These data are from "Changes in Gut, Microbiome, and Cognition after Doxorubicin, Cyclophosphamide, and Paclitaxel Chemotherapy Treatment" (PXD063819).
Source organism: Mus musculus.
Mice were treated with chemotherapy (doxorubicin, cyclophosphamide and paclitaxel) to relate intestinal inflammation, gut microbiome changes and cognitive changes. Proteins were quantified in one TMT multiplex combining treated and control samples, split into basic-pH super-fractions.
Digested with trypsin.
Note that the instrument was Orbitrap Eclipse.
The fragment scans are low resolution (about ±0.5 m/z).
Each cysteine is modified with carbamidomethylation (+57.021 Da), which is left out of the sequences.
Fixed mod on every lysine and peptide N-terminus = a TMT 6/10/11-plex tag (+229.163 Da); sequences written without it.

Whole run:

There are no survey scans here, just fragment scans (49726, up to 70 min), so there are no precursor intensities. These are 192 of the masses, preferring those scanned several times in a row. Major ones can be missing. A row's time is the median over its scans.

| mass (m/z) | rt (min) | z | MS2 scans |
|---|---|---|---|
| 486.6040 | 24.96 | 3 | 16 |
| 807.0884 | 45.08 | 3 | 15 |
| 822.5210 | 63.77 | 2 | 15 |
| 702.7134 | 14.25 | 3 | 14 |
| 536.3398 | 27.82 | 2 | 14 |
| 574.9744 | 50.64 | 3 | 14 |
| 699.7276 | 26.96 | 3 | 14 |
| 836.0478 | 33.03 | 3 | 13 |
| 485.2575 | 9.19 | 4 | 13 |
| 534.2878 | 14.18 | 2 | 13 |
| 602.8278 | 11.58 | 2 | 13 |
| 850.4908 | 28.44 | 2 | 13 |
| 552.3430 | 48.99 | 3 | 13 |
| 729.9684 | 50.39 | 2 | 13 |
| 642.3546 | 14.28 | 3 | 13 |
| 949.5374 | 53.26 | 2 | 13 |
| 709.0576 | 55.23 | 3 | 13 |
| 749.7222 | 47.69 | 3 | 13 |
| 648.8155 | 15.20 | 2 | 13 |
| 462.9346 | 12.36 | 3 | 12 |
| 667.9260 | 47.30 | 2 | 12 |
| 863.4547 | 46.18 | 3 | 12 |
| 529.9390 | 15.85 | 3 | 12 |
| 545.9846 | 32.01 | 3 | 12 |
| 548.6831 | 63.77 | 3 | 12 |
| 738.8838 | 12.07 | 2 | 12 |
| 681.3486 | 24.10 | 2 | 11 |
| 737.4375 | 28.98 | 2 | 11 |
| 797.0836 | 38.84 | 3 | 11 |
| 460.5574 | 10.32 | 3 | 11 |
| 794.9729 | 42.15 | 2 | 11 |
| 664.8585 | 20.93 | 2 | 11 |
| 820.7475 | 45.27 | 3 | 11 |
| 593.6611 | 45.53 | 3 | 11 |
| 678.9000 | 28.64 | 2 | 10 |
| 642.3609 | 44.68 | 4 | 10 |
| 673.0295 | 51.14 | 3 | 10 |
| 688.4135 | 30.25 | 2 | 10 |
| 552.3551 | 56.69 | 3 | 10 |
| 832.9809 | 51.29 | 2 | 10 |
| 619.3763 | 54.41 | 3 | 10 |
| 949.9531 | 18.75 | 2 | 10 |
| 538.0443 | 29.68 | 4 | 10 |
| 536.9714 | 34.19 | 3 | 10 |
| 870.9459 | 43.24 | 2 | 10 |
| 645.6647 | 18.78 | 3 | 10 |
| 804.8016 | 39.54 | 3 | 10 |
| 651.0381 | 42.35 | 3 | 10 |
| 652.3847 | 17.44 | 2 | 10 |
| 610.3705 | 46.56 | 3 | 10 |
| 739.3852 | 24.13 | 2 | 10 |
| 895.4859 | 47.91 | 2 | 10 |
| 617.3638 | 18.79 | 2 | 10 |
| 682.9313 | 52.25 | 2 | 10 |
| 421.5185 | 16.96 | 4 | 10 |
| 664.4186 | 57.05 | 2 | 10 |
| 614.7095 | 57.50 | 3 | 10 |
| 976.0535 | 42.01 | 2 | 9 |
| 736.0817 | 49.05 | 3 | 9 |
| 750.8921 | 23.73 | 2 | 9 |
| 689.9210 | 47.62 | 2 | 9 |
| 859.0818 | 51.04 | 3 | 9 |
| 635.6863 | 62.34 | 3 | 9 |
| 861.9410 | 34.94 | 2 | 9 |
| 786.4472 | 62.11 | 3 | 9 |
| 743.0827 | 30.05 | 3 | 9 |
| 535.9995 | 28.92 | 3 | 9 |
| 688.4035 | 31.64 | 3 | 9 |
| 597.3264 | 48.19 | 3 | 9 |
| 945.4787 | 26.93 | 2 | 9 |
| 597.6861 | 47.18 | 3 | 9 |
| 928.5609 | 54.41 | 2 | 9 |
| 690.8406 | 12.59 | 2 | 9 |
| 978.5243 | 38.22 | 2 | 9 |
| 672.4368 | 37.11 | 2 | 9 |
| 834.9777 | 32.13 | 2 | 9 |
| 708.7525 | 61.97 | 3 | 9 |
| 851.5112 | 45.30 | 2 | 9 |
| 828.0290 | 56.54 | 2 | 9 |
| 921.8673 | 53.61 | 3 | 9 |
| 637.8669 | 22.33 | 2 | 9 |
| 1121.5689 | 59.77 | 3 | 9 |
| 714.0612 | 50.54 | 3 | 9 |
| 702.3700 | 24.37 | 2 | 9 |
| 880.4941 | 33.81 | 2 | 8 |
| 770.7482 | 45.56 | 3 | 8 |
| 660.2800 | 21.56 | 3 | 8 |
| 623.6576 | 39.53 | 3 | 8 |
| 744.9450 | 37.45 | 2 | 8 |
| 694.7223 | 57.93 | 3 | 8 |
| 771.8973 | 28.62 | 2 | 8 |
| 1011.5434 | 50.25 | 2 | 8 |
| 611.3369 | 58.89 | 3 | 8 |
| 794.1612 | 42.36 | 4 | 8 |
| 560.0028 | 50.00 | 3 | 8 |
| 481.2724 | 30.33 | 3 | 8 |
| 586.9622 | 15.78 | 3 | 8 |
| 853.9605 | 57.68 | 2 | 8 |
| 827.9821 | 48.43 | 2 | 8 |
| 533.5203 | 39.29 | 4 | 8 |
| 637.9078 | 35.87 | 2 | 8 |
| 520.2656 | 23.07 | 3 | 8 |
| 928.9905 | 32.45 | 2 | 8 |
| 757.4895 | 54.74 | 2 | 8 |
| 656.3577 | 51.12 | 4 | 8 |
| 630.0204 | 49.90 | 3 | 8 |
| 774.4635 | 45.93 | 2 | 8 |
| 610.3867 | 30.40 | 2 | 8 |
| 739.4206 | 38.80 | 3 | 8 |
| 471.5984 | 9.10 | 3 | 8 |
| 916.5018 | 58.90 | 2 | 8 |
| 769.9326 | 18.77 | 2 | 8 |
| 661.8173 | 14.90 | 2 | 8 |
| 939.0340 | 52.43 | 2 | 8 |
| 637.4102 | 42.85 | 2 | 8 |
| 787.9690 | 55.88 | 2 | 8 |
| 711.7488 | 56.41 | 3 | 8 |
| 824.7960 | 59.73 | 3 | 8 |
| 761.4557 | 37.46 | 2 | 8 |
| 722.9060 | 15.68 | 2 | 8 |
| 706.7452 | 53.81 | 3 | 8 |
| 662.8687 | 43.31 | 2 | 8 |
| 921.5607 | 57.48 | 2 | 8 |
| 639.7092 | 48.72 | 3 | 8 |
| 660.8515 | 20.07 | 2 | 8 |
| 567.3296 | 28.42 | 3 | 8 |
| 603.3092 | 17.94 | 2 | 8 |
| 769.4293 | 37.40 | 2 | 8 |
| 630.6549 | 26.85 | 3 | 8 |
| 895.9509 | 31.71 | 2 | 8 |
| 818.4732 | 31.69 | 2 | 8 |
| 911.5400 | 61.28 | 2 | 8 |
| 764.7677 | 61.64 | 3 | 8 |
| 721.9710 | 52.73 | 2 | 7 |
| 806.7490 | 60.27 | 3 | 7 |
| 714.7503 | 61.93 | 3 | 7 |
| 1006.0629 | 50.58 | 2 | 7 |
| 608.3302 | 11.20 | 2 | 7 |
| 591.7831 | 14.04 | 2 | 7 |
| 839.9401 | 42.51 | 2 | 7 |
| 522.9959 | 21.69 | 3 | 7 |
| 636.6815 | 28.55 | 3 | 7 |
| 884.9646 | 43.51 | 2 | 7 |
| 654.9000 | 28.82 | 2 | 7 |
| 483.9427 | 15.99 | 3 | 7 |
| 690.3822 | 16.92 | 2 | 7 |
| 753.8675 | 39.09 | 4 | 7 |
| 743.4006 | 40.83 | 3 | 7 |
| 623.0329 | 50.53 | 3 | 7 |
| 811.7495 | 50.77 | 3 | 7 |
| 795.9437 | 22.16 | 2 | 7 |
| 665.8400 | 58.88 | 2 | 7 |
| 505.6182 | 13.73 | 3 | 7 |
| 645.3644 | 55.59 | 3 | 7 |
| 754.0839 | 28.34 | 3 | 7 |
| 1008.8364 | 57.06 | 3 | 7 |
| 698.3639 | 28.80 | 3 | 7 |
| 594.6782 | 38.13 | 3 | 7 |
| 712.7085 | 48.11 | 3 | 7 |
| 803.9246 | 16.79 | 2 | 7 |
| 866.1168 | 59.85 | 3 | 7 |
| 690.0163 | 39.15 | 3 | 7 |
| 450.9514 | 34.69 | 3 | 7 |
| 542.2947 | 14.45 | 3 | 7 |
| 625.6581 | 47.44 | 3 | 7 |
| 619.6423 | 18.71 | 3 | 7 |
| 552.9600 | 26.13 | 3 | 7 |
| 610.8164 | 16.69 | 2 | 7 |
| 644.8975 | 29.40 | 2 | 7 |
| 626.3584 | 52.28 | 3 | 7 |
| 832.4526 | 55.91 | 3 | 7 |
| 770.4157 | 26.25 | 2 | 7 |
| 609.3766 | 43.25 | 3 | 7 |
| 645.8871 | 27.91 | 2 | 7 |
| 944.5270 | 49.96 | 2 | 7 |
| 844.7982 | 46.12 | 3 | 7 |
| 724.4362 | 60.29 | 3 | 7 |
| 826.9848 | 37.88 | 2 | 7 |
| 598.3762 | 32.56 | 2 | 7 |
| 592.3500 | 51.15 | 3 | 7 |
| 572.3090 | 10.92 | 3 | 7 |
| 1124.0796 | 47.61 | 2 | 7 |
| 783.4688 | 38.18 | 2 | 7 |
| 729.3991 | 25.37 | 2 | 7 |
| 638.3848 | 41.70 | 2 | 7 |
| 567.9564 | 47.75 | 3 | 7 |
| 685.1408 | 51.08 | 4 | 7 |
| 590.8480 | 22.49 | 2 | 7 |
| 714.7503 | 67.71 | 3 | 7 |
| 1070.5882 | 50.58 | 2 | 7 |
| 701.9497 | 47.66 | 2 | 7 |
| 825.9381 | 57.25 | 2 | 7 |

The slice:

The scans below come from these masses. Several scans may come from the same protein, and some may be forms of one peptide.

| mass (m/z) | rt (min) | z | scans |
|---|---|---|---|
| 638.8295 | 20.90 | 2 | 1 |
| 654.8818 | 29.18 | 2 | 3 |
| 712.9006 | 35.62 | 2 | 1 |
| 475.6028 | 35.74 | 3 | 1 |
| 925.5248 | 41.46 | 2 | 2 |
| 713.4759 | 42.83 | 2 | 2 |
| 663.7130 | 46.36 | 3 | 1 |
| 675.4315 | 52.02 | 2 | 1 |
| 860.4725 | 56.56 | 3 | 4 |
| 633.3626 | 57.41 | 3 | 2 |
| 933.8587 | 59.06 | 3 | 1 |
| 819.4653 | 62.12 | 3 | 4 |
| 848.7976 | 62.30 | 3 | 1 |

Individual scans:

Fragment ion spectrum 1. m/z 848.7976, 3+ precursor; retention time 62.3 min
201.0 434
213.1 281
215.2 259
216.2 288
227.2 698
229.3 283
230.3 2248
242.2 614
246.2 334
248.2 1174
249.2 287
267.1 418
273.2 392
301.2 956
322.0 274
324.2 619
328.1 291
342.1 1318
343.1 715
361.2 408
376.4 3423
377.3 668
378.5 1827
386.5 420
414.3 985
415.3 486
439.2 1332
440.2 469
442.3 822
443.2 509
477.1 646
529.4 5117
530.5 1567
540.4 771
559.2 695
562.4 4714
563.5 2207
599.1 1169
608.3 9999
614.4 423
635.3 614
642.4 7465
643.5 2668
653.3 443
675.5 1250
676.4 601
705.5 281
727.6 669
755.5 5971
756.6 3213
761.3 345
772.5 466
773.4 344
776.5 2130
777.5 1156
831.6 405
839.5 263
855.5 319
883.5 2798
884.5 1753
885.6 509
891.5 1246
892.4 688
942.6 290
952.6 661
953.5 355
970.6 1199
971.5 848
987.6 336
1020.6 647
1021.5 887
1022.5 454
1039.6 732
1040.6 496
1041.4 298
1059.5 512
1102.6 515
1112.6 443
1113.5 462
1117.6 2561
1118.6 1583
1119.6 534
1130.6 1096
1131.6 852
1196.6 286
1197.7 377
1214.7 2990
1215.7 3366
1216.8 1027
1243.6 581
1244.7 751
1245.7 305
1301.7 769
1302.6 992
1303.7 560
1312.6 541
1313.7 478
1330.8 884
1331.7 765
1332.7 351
Fragment ions:
376.4  y1
562.4  y2
675.5  y3
776.5  y4
891.5  y5
1020.6  y6
1117.6  y7
1214.7  y8
608.3  y8++
1301.7  y9
831.6  y12++
301.2  b1
414.3  b2
529.4  b3
642.4  b4
755.5  b5
378.5  b5++
883.5  b6
442.3  b6++
970.6  b7
1130.6  b8
1243.6  b9
1330.8  b10
1196.6  y8-H2O
1197.7  y8-NH3
1112.6  b8-H2O
273.2  a1
377.3  y1 isotope
530.5  b3 isotope
563.5  y2 isotope
643.5  b4 isotope
676.4  y3 isotope
756.6  b5 isotope
777.5  y4 isotope
884.5  b6 isotope
892.4  y5 isotope
971.5  b7 isotope
1118.6  y7 isotope
1131.6  b8 isotope
1331.7  b10 isotope
Top hit: AIDLLQSCLSPPEDTLWK
Confidence: confident, 99%
Source protein: Epidermal growth factor receptor kinase substrate 8-like protein 3 (Eps8l3, Q91WL0)

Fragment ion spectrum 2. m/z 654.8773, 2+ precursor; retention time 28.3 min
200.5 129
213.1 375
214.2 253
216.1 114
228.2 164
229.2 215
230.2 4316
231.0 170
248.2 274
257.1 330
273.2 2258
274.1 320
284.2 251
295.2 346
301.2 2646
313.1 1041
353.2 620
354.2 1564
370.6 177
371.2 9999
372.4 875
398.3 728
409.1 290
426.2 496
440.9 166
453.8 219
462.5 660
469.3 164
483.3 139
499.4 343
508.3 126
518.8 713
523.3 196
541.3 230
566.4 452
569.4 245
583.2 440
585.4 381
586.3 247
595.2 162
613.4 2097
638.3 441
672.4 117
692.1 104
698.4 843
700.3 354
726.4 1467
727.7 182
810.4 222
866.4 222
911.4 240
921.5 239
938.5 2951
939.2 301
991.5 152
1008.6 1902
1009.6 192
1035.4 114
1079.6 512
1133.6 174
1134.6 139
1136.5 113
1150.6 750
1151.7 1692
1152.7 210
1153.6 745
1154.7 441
Fragment ions:
371.2  y3
810.4  y7
911.4  y8
1008.6  y9
301.2  b1
398.3  b2
499.4  b3
613.4  b4
726.4  b5
938.5  b7
257.1  y2-NH3
353.2  y3-H2O
354.2  y3-NH3
566.4  y5-NH3
921.5  b7-NH3
273.2  a1
585.4  a4
698.4  a5
372.4  y3 isotope
1009.6  y9 isotope
Top hit: APTNLPDPVR
Confidence: confident, 99%
Source protein: Pentraxin family member (Mptx2, D3YYJ7)

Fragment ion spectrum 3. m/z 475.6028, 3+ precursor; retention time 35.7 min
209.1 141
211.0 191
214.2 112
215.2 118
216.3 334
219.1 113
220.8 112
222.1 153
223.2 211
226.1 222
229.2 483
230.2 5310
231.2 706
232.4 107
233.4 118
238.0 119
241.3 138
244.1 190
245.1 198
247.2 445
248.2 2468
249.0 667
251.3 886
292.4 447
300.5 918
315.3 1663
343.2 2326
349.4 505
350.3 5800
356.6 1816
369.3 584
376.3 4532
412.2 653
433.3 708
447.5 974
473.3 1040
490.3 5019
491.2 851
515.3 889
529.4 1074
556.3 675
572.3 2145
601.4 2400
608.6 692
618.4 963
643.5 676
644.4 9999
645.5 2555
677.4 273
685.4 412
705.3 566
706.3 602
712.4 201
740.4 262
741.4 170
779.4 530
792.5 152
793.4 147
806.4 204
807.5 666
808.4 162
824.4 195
Fragment ions:
376.3  y1
490.3  y2
618.4  y3
343.2  b1
529.4  b2
644.4  b3
807.5  b4
473.3  y2-NH3
601.4  y3-NH3
315.3  a1
491.2  y2 isotope
645.5  b3 isotope
808.4  b4 isotope
Top hit: IWDYQNK
Confidence: confident, 99%
Source protein: Coatomer subunit beta' (Copb2, O55029)

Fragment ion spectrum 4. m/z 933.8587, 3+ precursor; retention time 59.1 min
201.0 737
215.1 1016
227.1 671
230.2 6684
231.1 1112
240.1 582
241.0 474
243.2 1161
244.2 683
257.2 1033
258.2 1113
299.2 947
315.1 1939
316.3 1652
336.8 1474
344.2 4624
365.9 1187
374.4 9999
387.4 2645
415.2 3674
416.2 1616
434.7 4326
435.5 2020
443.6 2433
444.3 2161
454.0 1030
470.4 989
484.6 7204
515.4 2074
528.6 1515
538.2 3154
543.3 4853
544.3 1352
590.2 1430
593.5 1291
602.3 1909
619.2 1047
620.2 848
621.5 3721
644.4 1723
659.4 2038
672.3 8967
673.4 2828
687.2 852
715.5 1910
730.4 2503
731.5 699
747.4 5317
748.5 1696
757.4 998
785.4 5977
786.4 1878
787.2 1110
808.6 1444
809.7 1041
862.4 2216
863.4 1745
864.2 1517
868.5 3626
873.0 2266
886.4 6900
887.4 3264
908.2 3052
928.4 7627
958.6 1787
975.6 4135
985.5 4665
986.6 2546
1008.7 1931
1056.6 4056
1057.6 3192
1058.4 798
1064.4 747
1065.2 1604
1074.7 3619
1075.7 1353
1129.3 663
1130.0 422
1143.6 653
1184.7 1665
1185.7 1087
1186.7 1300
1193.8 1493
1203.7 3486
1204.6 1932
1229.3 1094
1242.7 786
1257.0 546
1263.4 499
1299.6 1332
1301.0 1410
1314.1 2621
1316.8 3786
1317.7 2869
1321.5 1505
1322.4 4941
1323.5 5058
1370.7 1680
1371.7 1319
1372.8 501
Fragment ions:
619.2  y3
747.4  y4
374.4  y4++
862.4  y5
975.6  y6
1074.7  y7
1203.7  y8
1316.8  y9
715.5  y10++
808.6  y12++
908.2  y14++
1129.3  y18++
344.2  b1
415.2  b2
543.3  b3
672.3  b4
785.4  b5
886.4  b6
985.5  b7
1056.6  b8
1184.7  b9
621.5  b10++
1370.7  b11
730.4  y4-NH3
1186.7  y8-NH3
868.5  b6-H2O
644.4  a4
757.4  a5
602.3  y3-NH3 or y8++
544.3  b3 isotope
673.4  b4 isotope
731.5  y4-NH3 isotope
748.5  y4 isotope
786.4  b5 isotope
887.4  b6 isotope
986.6  b7 isotope
1057.6  b8 isotope
1075.7  y7 isotope
1204.6  y8 isotope
1317.7  y9 isotope
1371.7  b11 isotope
Top hit: NAQELTVAQGEILEVLDQSKR
Confidence: confident, 99%
Source protein: Epidermal growth factor receptor kinase substrate 8-like protein 3 (Eps8l3, Q91WL0)

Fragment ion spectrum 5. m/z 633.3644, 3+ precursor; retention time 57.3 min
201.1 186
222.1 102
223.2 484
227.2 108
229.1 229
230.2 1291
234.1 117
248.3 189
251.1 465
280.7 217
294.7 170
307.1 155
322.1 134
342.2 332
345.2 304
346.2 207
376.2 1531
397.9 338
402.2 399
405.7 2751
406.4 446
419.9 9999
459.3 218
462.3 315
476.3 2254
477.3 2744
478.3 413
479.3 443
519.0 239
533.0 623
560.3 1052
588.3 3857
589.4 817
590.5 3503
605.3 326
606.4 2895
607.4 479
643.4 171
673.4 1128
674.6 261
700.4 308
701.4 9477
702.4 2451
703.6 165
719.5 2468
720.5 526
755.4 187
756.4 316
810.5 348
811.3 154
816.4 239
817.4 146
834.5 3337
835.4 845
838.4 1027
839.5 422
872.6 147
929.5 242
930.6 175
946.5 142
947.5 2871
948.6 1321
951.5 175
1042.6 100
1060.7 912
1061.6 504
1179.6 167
Fragment ions:
376.2  y1
477.3  y2
606.4  y3
719.5  y4
834.5  y5
947.5  y6
1060.7  y7
345.2  b1
402.2  b2
588.3  b3
701.4  b4
838.4  b5
419.9  b5++
476.3  b6++
533.0  b7++
1179.6  b8
590.5  b8++
459.3  y2-H2O
816.4  y5-H2O
929.5  y6-H2O
560.3  a3
673.4  a4
810.5  a5
478.3  y2 isotope
589.4  b3 isotope
607.4  y3 isotope
720.5  y4 isotope
817.4  y5-H2O isotope
835.4  y5 isotope
839.5  b5 isotope
930.6  y6-H2O isotope
948.6  y6 isotope
1061.6  y7 isotope
Top hit: DGWLHLLDIETK
Confidence: confident, 99%
Source protein: Epidermal growth factor receptor kinase substrate 8-like protein 3 (Eps8l3, Q91WL0)

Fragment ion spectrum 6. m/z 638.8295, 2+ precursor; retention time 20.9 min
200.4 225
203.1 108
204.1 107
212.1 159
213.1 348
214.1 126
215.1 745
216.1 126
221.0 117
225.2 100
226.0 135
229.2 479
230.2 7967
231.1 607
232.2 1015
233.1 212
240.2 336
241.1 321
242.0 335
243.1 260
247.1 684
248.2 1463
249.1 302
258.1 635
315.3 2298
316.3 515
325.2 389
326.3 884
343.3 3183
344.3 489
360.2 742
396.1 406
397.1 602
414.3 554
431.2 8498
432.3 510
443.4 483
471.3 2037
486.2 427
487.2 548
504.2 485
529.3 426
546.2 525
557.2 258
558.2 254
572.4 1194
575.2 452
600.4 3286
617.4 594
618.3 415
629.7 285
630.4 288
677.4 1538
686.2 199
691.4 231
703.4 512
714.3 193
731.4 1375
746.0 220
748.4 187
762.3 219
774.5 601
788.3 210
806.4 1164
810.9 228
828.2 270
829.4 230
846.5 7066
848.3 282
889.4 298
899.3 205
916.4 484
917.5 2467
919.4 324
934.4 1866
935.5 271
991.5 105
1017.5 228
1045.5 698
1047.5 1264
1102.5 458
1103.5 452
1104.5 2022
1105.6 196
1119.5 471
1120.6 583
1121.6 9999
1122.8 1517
Fragment ions:
232.2  y2
360.2  y3
431.2  y4
546.2  y5
677.4  y6
806.4  y7
934.4  y8
343.3  b1
471.3  b2
600.4  b3
731.4  b4
846.5  b5
917.5  b6
1045.5  b7
1102.5  b8
215.1  y2-NH3
529.3  y5-NH3
788.3  y7-H2O
916.4  y8-H2O
714.3  b4-NH3
315.3  a1
443.4  a2
572.4  a3
703.4  a4
432.3  y4 isotope
935.5  y8 isotope
Top hit: LQEMDAQGR
Confidence: confident, 99%
Source protein: Epidermal growth factor receptor kinase substrate 8-like protein 3 (Eps8l3, Q91WL0)

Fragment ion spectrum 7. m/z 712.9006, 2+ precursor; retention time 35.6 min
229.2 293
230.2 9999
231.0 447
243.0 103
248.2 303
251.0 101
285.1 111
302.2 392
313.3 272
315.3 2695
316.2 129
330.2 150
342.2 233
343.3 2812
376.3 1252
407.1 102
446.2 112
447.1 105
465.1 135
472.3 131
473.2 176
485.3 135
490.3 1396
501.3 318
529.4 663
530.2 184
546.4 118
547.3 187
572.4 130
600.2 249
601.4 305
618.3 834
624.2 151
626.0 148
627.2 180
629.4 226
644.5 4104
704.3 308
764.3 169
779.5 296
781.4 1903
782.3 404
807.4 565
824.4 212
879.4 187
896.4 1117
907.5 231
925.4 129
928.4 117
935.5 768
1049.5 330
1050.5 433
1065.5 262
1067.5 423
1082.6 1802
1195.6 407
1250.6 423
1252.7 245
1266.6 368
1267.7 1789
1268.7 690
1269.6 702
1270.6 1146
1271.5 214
The same neutral mass as scan 3, in a different charge state and at about the same time. Recurring here: that scan's b1, b2, b3, b4, y1, y2 and y3.
Fragment ions:
376.3  y1
490.3  y2
618.3  y3
781.4  y4
896.4  y5
1082.6  y6
343.3  b1
529.4  b2
644.5  b3
807.4  b4
935.5  b5
1049.5  b6
601.4  y3-NH3
1065.5  y6-NH3
315.3  a1
501.3  a2
779.5  a4
907.5  a5
530.2  b2 isotope
782.3  y4 isotope
Top hit: IWDYQNK
Confidence: confident, 99%
Source protein: Coatomer subunit beta' (Copb2, O55029)

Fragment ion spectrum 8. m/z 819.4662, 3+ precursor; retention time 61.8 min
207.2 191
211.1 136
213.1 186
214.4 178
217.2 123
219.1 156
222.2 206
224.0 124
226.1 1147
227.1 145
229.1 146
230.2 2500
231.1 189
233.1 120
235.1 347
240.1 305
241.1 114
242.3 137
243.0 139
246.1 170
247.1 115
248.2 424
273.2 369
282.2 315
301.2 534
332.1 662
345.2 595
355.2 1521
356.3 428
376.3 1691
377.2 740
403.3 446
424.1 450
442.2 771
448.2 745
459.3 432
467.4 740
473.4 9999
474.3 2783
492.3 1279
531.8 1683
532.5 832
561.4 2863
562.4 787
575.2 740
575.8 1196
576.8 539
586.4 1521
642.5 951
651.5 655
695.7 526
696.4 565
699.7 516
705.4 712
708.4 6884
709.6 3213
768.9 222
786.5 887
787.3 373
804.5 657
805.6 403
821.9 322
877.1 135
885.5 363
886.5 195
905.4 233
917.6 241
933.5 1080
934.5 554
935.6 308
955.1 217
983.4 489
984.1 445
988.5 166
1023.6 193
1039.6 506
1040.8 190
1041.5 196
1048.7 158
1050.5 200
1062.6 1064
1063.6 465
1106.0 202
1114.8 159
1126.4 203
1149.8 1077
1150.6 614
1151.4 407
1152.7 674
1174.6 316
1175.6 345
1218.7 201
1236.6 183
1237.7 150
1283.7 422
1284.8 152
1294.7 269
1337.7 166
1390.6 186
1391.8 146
Fragment ions:
376.3  y1
473.4  y2
586.4  y3
885.5  y6
301.2  b1
448.2  b2
561.4  b3
708.4  b4
933.5  b6
1062.6  b7
531.8  b7++
1149.8  b8
1236.6  b9
1337.7  b10
273.2  a1
786.5  y5 or b12++
474.3  y2 isotope
562.4  b3 isotope
709.6  b4 isotope
886.5  y6 isotope
934.5  b6 isotope
1063.6  b7 isotope
1150.6  b8 isotope
1237.7  b9 isotope
Top hit: AFIFPQESSTAYVSLIPK
Confidence: confident, 99%
Source protein: Pentraxin family member (Mptx2, D3YYJ7)

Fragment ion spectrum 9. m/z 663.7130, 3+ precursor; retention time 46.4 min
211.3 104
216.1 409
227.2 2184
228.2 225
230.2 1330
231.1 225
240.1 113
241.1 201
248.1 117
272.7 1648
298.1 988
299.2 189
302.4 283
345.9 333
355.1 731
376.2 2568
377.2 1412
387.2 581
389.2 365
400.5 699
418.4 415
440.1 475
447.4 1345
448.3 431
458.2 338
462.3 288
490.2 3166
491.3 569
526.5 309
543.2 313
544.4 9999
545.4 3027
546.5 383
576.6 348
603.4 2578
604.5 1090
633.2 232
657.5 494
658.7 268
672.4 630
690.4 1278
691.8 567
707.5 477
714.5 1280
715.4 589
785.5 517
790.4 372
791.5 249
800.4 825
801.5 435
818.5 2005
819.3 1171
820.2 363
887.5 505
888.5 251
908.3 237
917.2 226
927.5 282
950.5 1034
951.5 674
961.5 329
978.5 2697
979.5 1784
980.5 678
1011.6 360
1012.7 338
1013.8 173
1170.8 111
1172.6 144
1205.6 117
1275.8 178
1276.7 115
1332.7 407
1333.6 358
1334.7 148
Fragment ions:
376.2  y1
447.4  y2
544.4  y3
272.7  y3++
657.5  y4
714.5  y5
785.5  y6
1011.6  y8
490.2  b2
603.4  b3
690.4  b4
818.5  b5
978.5  b6
1332.7  b10
672.4  b4-H2O
800.4  b5-H2O
961.5  b6-NH3
462.3  a2
950.5  a6
448.3  y2 isotope
491.3  b2 isotope
545.4  y3 isotope
604.5  b3 isotope
658.7  y4 isotope
715.4  y5 isotope
819.3  b5 isotope
979.5  b6 isotope
1333.6  b10 isotope
Top hit: FILSQCPEAGLPAK
Confidence: confident, 99%
Source protein: Epidermal growth factor receptor kinase substrate 8-like protein 3 (Eps8l3, Q91WL0)

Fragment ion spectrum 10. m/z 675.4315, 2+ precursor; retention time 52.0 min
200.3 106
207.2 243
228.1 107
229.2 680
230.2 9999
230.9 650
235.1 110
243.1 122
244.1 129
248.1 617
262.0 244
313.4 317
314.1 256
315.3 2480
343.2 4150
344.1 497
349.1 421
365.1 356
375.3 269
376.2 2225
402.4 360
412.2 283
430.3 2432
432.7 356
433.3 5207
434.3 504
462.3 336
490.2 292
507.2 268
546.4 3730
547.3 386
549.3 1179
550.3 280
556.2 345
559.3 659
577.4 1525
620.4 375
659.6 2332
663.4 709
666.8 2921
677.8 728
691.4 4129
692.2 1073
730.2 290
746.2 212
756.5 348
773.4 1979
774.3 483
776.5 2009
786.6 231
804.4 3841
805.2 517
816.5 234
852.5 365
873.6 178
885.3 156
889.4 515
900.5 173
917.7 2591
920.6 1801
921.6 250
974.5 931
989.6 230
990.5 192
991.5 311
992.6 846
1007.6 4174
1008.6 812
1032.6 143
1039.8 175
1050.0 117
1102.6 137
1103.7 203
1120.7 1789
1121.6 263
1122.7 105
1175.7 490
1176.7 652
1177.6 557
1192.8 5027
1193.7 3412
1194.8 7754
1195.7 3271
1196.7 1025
Fragment ions:
376.2  y1
433.3  y2
546.4  y3
659.6  y4
773.4  y5
920.6  y6
1007.6  y7
343.2  b1
430.3  b2
577.4  b3
691.4  b4
804.4  b5
917.7  b6
974.5  b7
756.5  y5-NH3
989.6  y7-H2O
412.2  b2-H2O
559.3  b3-H2O
786.6  b5-H2O
900.5  b6-NH3
315.3  a1
402.4  a2
549.3  a3
663.4  a4
776.5  a5
434.3  y2 isotope
547.3  y3 isotope
692.2  b4 isotope
774.3  y5 isotope
921.6  y6 isotope
1008.6  y7 isotope
Top hit: LSFNLLGK
Confidence: confident, 99%
Source protein: Epidermal growth factor receptor kinase substrate 8-like protein 3 (Eps8l3, Q91WL0)

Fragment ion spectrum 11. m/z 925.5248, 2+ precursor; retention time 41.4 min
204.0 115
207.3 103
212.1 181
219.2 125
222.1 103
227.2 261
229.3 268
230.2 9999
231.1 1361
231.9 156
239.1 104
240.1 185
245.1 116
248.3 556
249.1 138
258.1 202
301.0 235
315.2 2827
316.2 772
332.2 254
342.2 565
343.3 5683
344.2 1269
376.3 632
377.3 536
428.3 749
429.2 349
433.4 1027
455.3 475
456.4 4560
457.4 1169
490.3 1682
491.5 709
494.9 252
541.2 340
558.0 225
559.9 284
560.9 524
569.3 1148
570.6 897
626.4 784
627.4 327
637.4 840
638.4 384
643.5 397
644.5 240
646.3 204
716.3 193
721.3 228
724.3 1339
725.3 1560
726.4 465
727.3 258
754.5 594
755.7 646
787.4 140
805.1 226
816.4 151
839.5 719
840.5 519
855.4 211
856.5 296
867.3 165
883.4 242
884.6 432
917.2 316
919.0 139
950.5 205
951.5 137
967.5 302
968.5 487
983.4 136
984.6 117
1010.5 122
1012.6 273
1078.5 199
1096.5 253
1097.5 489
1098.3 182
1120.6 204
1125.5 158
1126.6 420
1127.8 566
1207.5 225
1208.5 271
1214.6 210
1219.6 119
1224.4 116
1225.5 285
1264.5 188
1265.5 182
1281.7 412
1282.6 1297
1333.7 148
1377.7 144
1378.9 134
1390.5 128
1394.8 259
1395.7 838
Fragment ions:
376.3  y1
433.4  y2
490.3  y3
637.4  y4
724.3  y5
839.5  y6
967.5  y7
1096.5  y8
1281.7  y10
1394.8  y11
343.3  b1
456.4  b2
569.3  b3
626.4  b4
754.5  b5
1126.6  b8
950.5  y7-NH3
1207.5  y9-NH3
315.2  a1
428.3  a2
457.4  b2 isotope
627.4  b4 isotope
638.4  y4 isotope
951.5  y7-NH3 isotope
Top hit: IILGQEQDSFGGK
Confidence: confident, 99%
Source protein: Pentraxin family member (Mptx2, D3YYJ7)

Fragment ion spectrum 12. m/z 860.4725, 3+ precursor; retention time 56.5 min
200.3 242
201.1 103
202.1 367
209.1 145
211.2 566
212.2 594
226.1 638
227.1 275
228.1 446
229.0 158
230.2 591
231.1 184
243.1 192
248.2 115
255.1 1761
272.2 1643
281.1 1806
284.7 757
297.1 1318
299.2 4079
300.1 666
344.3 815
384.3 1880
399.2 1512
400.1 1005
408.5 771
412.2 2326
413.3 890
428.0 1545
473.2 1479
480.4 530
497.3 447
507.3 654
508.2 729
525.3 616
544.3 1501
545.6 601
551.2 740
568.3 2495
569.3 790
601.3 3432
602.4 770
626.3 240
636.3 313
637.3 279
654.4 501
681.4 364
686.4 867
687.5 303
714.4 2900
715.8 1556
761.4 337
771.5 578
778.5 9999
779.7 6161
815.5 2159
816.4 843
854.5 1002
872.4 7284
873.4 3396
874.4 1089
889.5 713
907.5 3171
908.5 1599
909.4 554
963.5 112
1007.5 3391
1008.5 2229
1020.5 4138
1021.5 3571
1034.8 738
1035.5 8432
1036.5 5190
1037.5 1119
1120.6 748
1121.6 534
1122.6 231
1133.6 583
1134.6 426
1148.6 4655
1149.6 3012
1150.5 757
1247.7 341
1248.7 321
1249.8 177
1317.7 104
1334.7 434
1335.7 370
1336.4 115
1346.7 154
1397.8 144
Fragment ions:
272.2  y2
568.3  y6
284.7  y6++
681.4  y7
778.5  y8
907.5  y9
1020.5  y10
1133.6  y11
1247.7  y12
1334.7  y13
344.3  b1
473.2  b2
544.3  b3
601.3  b4
714.4  b5
815.5  b6
872.4  b7
1035.5  b8
1148.6  b9
255.1  y2-NH3
761.4  y8-NH3
889.5  y9-H2O
771.5  b13-H2O++
686.4  a5
569.3  y6 isotope
602.4  b4 isotope
779.7  y8 isotope
816.4  b6 isotope
873.4  b7 isotope
908.5  y9 isotope
1036.5  b8 isotope
1134.6  y11 isotope
1149.6  b9 isotope
1248.7  y12 isotope
1335.7  y13 isotope
Top hit: NEAGLTGYIPSNILEPLPAGAPR
Confidence: confident, 99%
Source protein: Epidermal growth factor receptor kinase substrate 8-like protein 3 (Eps8l3, Q91WL0)

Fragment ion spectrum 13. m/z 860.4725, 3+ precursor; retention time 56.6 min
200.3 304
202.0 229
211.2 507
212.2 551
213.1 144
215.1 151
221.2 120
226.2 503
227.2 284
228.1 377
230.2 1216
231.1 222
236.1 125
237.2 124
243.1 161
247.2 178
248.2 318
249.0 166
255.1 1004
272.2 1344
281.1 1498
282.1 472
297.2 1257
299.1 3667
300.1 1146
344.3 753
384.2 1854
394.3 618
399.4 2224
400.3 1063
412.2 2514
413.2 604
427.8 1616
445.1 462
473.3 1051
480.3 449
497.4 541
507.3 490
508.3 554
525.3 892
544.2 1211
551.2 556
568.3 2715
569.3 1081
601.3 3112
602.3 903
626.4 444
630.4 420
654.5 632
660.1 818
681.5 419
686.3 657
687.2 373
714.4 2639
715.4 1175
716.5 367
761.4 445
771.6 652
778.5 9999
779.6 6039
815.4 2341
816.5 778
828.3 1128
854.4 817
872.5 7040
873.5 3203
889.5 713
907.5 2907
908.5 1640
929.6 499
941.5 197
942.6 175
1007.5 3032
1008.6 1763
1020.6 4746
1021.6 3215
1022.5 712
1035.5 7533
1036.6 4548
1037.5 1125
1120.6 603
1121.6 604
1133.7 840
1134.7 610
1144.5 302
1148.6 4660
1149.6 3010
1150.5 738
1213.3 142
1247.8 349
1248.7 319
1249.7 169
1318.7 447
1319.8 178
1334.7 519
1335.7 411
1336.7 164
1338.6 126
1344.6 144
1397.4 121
Same precursor as scan 12 and at about the same time. Recurring here: that scan's y6, y7, y8, y9, y10, y11, y12 and y13.
Fragment ions:
272.2  y2
568.3  y6
681.5  y7
778.5  y8
907.5  y9
1020.6  y10
1133.7  y11
1247.8  y12
1334.7  y13
344.3  b1
473.3  b2
544.2  b3
601.3  b4
714.4  b5
815.4  b6
872.5  b7
1035.5  b8
1148.6  b9
255.1  y2-NH3
761.4  y8-NH3
889.5  y9-H2O
686.3  a5
1007.5  a8
1120.6  a9
569.3  y6 isotope
602.3  b4 isotope
715.4  b5 isotope
779.6  y8 isotope
816.5  b6 isotope
873.5  b7 isotope
908.5  y9 isotope
1021.6  y10 isotope
1036.6  b8 isotope
1134.7  y11 isotope
1149.6  b9 isotope
1248.7  y12 isotope
1335.7  y13 isotope
Top hit: NEAGLTGYIPSNILEPLPAGAPR
Confidence: confident, 98%
Source protein: Epidermal growth factor receptor kinase substrate 8-like protein 3 (Eps8l3, Q91WL0)

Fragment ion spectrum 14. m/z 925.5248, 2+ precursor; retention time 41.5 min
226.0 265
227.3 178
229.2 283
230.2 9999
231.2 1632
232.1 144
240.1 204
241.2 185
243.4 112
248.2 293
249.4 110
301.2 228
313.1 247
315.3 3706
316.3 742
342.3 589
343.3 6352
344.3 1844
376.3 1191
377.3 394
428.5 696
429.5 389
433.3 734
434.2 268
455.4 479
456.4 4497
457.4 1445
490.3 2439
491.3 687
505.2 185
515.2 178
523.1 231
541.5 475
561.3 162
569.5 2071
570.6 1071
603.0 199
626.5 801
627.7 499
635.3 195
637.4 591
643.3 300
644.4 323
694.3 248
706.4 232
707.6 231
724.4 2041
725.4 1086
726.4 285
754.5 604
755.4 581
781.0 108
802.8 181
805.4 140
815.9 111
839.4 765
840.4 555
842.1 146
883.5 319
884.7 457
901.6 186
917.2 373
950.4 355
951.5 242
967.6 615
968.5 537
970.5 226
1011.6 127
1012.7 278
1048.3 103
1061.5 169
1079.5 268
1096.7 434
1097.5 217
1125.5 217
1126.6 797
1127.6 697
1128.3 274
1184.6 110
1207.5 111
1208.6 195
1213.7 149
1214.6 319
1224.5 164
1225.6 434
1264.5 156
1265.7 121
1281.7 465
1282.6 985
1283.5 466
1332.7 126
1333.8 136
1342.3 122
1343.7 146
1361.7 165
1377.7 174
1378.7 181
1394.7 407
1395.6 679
Same precursor as scan 11 and at about the same time. Recurring here: that scan's y3, y4, y5, y6, y7, y8, y10 and y11.
Fragment ions:
376.3  y1
433.3  y2
490.3  y3
637.4  y4
724.4  y5
839.4  y6
967.6  y7
1096.7  y8
1281.7  y10
1394.7  y11
343.3  b1
456.4  b2
569.5  b3
626.5  b4
754.5  b5
883.5  b6
1126.6  b8
1213.7  b9
706.4  y5-H2O
950.4  y7-NH3
1079.5  y8-NH3
315.3  a1
428.5  a2
541.5  a3
377.3  y1 isotope
434.2  y2 isotope
457.4  b2 isotope
491.3  y3 isotope
725.4  y5 isotope
951.5  y7-NH3 isotope
1097.5  y8 isotope
1127.6  b8 isotope
Top hit: IILGQEQDSFGGK
Confidence: confident, 99%
Source protein: Pentraxin family member (Mptx2, D3YYJ7)

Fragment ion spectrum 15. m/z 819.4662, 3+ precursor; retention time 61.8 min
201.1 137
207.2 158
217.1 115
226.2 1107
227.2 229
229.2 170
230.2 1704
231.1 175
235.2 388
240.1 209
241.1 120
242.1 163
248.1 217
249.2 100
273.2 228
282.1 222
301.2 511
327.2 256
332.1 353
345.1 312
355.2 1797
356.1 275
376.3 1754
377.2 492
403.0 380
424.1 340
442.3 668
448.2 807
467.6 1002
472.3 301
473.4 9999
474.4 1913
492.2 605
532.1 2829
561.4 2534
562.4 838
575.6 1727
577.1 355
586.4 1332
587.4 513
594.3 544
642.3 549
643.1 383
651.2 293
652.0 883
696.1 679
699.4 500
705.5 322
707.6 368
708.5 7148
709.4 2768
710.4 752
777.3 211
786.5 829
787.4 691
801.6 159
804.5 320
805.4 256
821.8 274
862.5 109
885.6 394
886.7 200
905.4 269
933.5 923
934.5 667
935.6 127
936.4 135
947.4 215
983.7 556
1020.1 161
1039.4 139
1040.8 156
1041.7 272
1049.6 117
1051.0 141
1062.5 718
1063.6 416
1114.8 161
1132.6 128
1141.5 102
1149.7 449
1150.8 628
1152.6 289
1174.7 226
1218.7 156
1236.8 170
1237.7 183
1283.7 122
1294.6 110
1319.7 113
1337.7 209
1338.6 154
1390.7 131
Same precursor as scan 8 and at about the same time. Shared peaks include that scan's b6, b7, b8, b10, y1, y2, y3 and y6.
Fragment ions:
376.3  y1
473.4  y2
586.4  y3
699.4  y4
786.5  y5
885.6  y6
301.2  b1
448.2  b2
561.4  b3
708.5  b4
933.5  b6
1062.5  b7
1149.7  b8
575.6  b8++
1337.7  b10
273.2  a1
377.2  y1 isotope
474.4  y2 isotope
562.4  b3 isotope
587.4  y3 isotope
709.4  b4 isotope
886.7  y6 isotope
934.5  b6 isotope
1063.6  b7 isotope
1338.6  b10 isotope
Top hit: AFIFPQESSTAYVSLIPK
Confidence: confident, 99%
Source protein: Pentraxin family member (Mptx2, D3YYJ7)

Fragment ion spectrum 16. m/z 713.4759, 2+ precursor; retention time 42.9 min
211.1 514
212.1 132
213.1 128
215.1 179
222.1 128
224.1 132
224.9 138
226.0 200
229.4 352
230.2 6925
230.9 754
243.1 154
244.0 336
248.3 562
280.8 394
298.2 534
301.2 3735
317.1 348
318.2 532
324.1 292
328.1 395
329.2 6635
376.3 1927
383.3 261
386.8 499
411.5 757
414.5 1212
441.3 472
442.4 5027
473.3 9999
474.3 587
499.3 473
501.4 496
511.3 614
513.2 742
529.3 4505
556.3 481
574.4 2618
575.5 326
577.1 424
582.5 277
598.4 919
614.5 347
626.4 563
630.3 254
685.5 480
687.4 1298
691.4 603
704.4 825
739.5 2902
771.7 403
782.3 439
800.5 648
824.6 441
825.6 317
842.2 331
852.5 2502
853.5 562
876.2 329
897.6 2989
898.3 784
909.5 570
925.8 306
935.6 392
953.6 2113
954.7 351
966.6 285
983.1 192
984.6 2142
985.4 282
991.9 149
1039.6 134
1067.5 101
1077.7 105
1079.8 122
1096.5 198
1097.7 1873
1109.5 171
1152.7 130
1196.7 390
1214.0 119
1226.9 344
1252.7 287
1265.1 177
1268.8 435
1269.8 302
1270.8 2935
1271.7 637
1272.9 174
Fragment ions:
376.3  y1
473.3  y2
574.4  y3
687.4  y4
800.5  y5
897.6  y6
984.6  y7
1097.7  y8
329.2  b1
442.4  b2
529.3  b3
626.4  b4
739.5  b5
852.5  b6
953.6  b7
556.3  y3-H2O
966.6  y7-H2O
511.3  b3-H2O
935.6  b7-H2O
301.2  a1
414.5  a2
501.4  a3
598.4  a4
824.6  a6
704.4  p-H2O++
474.3  y2 isotope
575.5  y3 isotope
853.5  b6 isotope
954.7  b7 isotope
Top hit: VISPLLTPK
Confidence: confident, 99%
Source protein: Epidermal growth factor receptor kinase substrate 8-like protein 3 (Eps8l3, Q91WL0)

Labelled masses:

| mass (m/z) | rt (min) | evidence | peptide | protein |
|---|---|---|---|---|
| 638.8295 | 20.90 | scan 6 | LQEMDAQGR | Eps8l3 |
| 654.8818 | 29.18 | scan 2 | APTNLPDPVR | Mptx2 |
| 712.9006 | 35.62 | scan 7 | IWDYQNK | Copb2 |
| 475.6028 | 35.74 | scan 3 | IWDYQNK | Copb2 |
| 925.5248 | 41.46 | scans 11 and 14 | IILGQEQDSFGGK | Mptx2 |
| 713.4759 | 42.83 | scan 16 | VISPLLTPK | Eps8l3 |
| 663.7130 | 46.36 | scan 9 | FILSQCPEAGLPAK | Eps8l3 |
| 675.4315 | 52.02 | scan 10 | LSFNLLGK | Eps8l3 |
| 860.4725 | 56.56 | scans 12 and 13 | NEAGLTGYIPSNILEPLPAGAPR | Eps8l3 |
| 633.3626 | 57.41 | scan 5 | DGWLHLLDIETK | Eps8l3 |
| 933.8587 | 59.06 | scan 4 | NAQELTVAQGEILEVLDQSKR | Eps8l3 |
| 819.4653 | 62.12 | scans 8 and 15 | AFIFPQESSTAYVSLIPK | Mptx2 |
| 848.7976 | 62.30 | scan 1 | AIDLLQSCLSPPEDTLWK | Eps8l3 |

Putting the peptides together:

- Scans 1, 4, 5, 6, 9, 10, 12, 13 and 16: 8 peptides of Epidermal growth factor receptor kinase substrate 8-like protein 3 (Eps8l3, Q91WL0). These scans cover residues 54-62, 74-85, 302-309, 332-372, 472-492 and 498-520 of its 600 residues.
- Scans 2, 8, 11, 14 and 15: 3 peptides of Pentraxin family member (Mptx2, D3YYJ7). These scans cover residues 27-44, 103-112 and 150-162 of its 219 residues.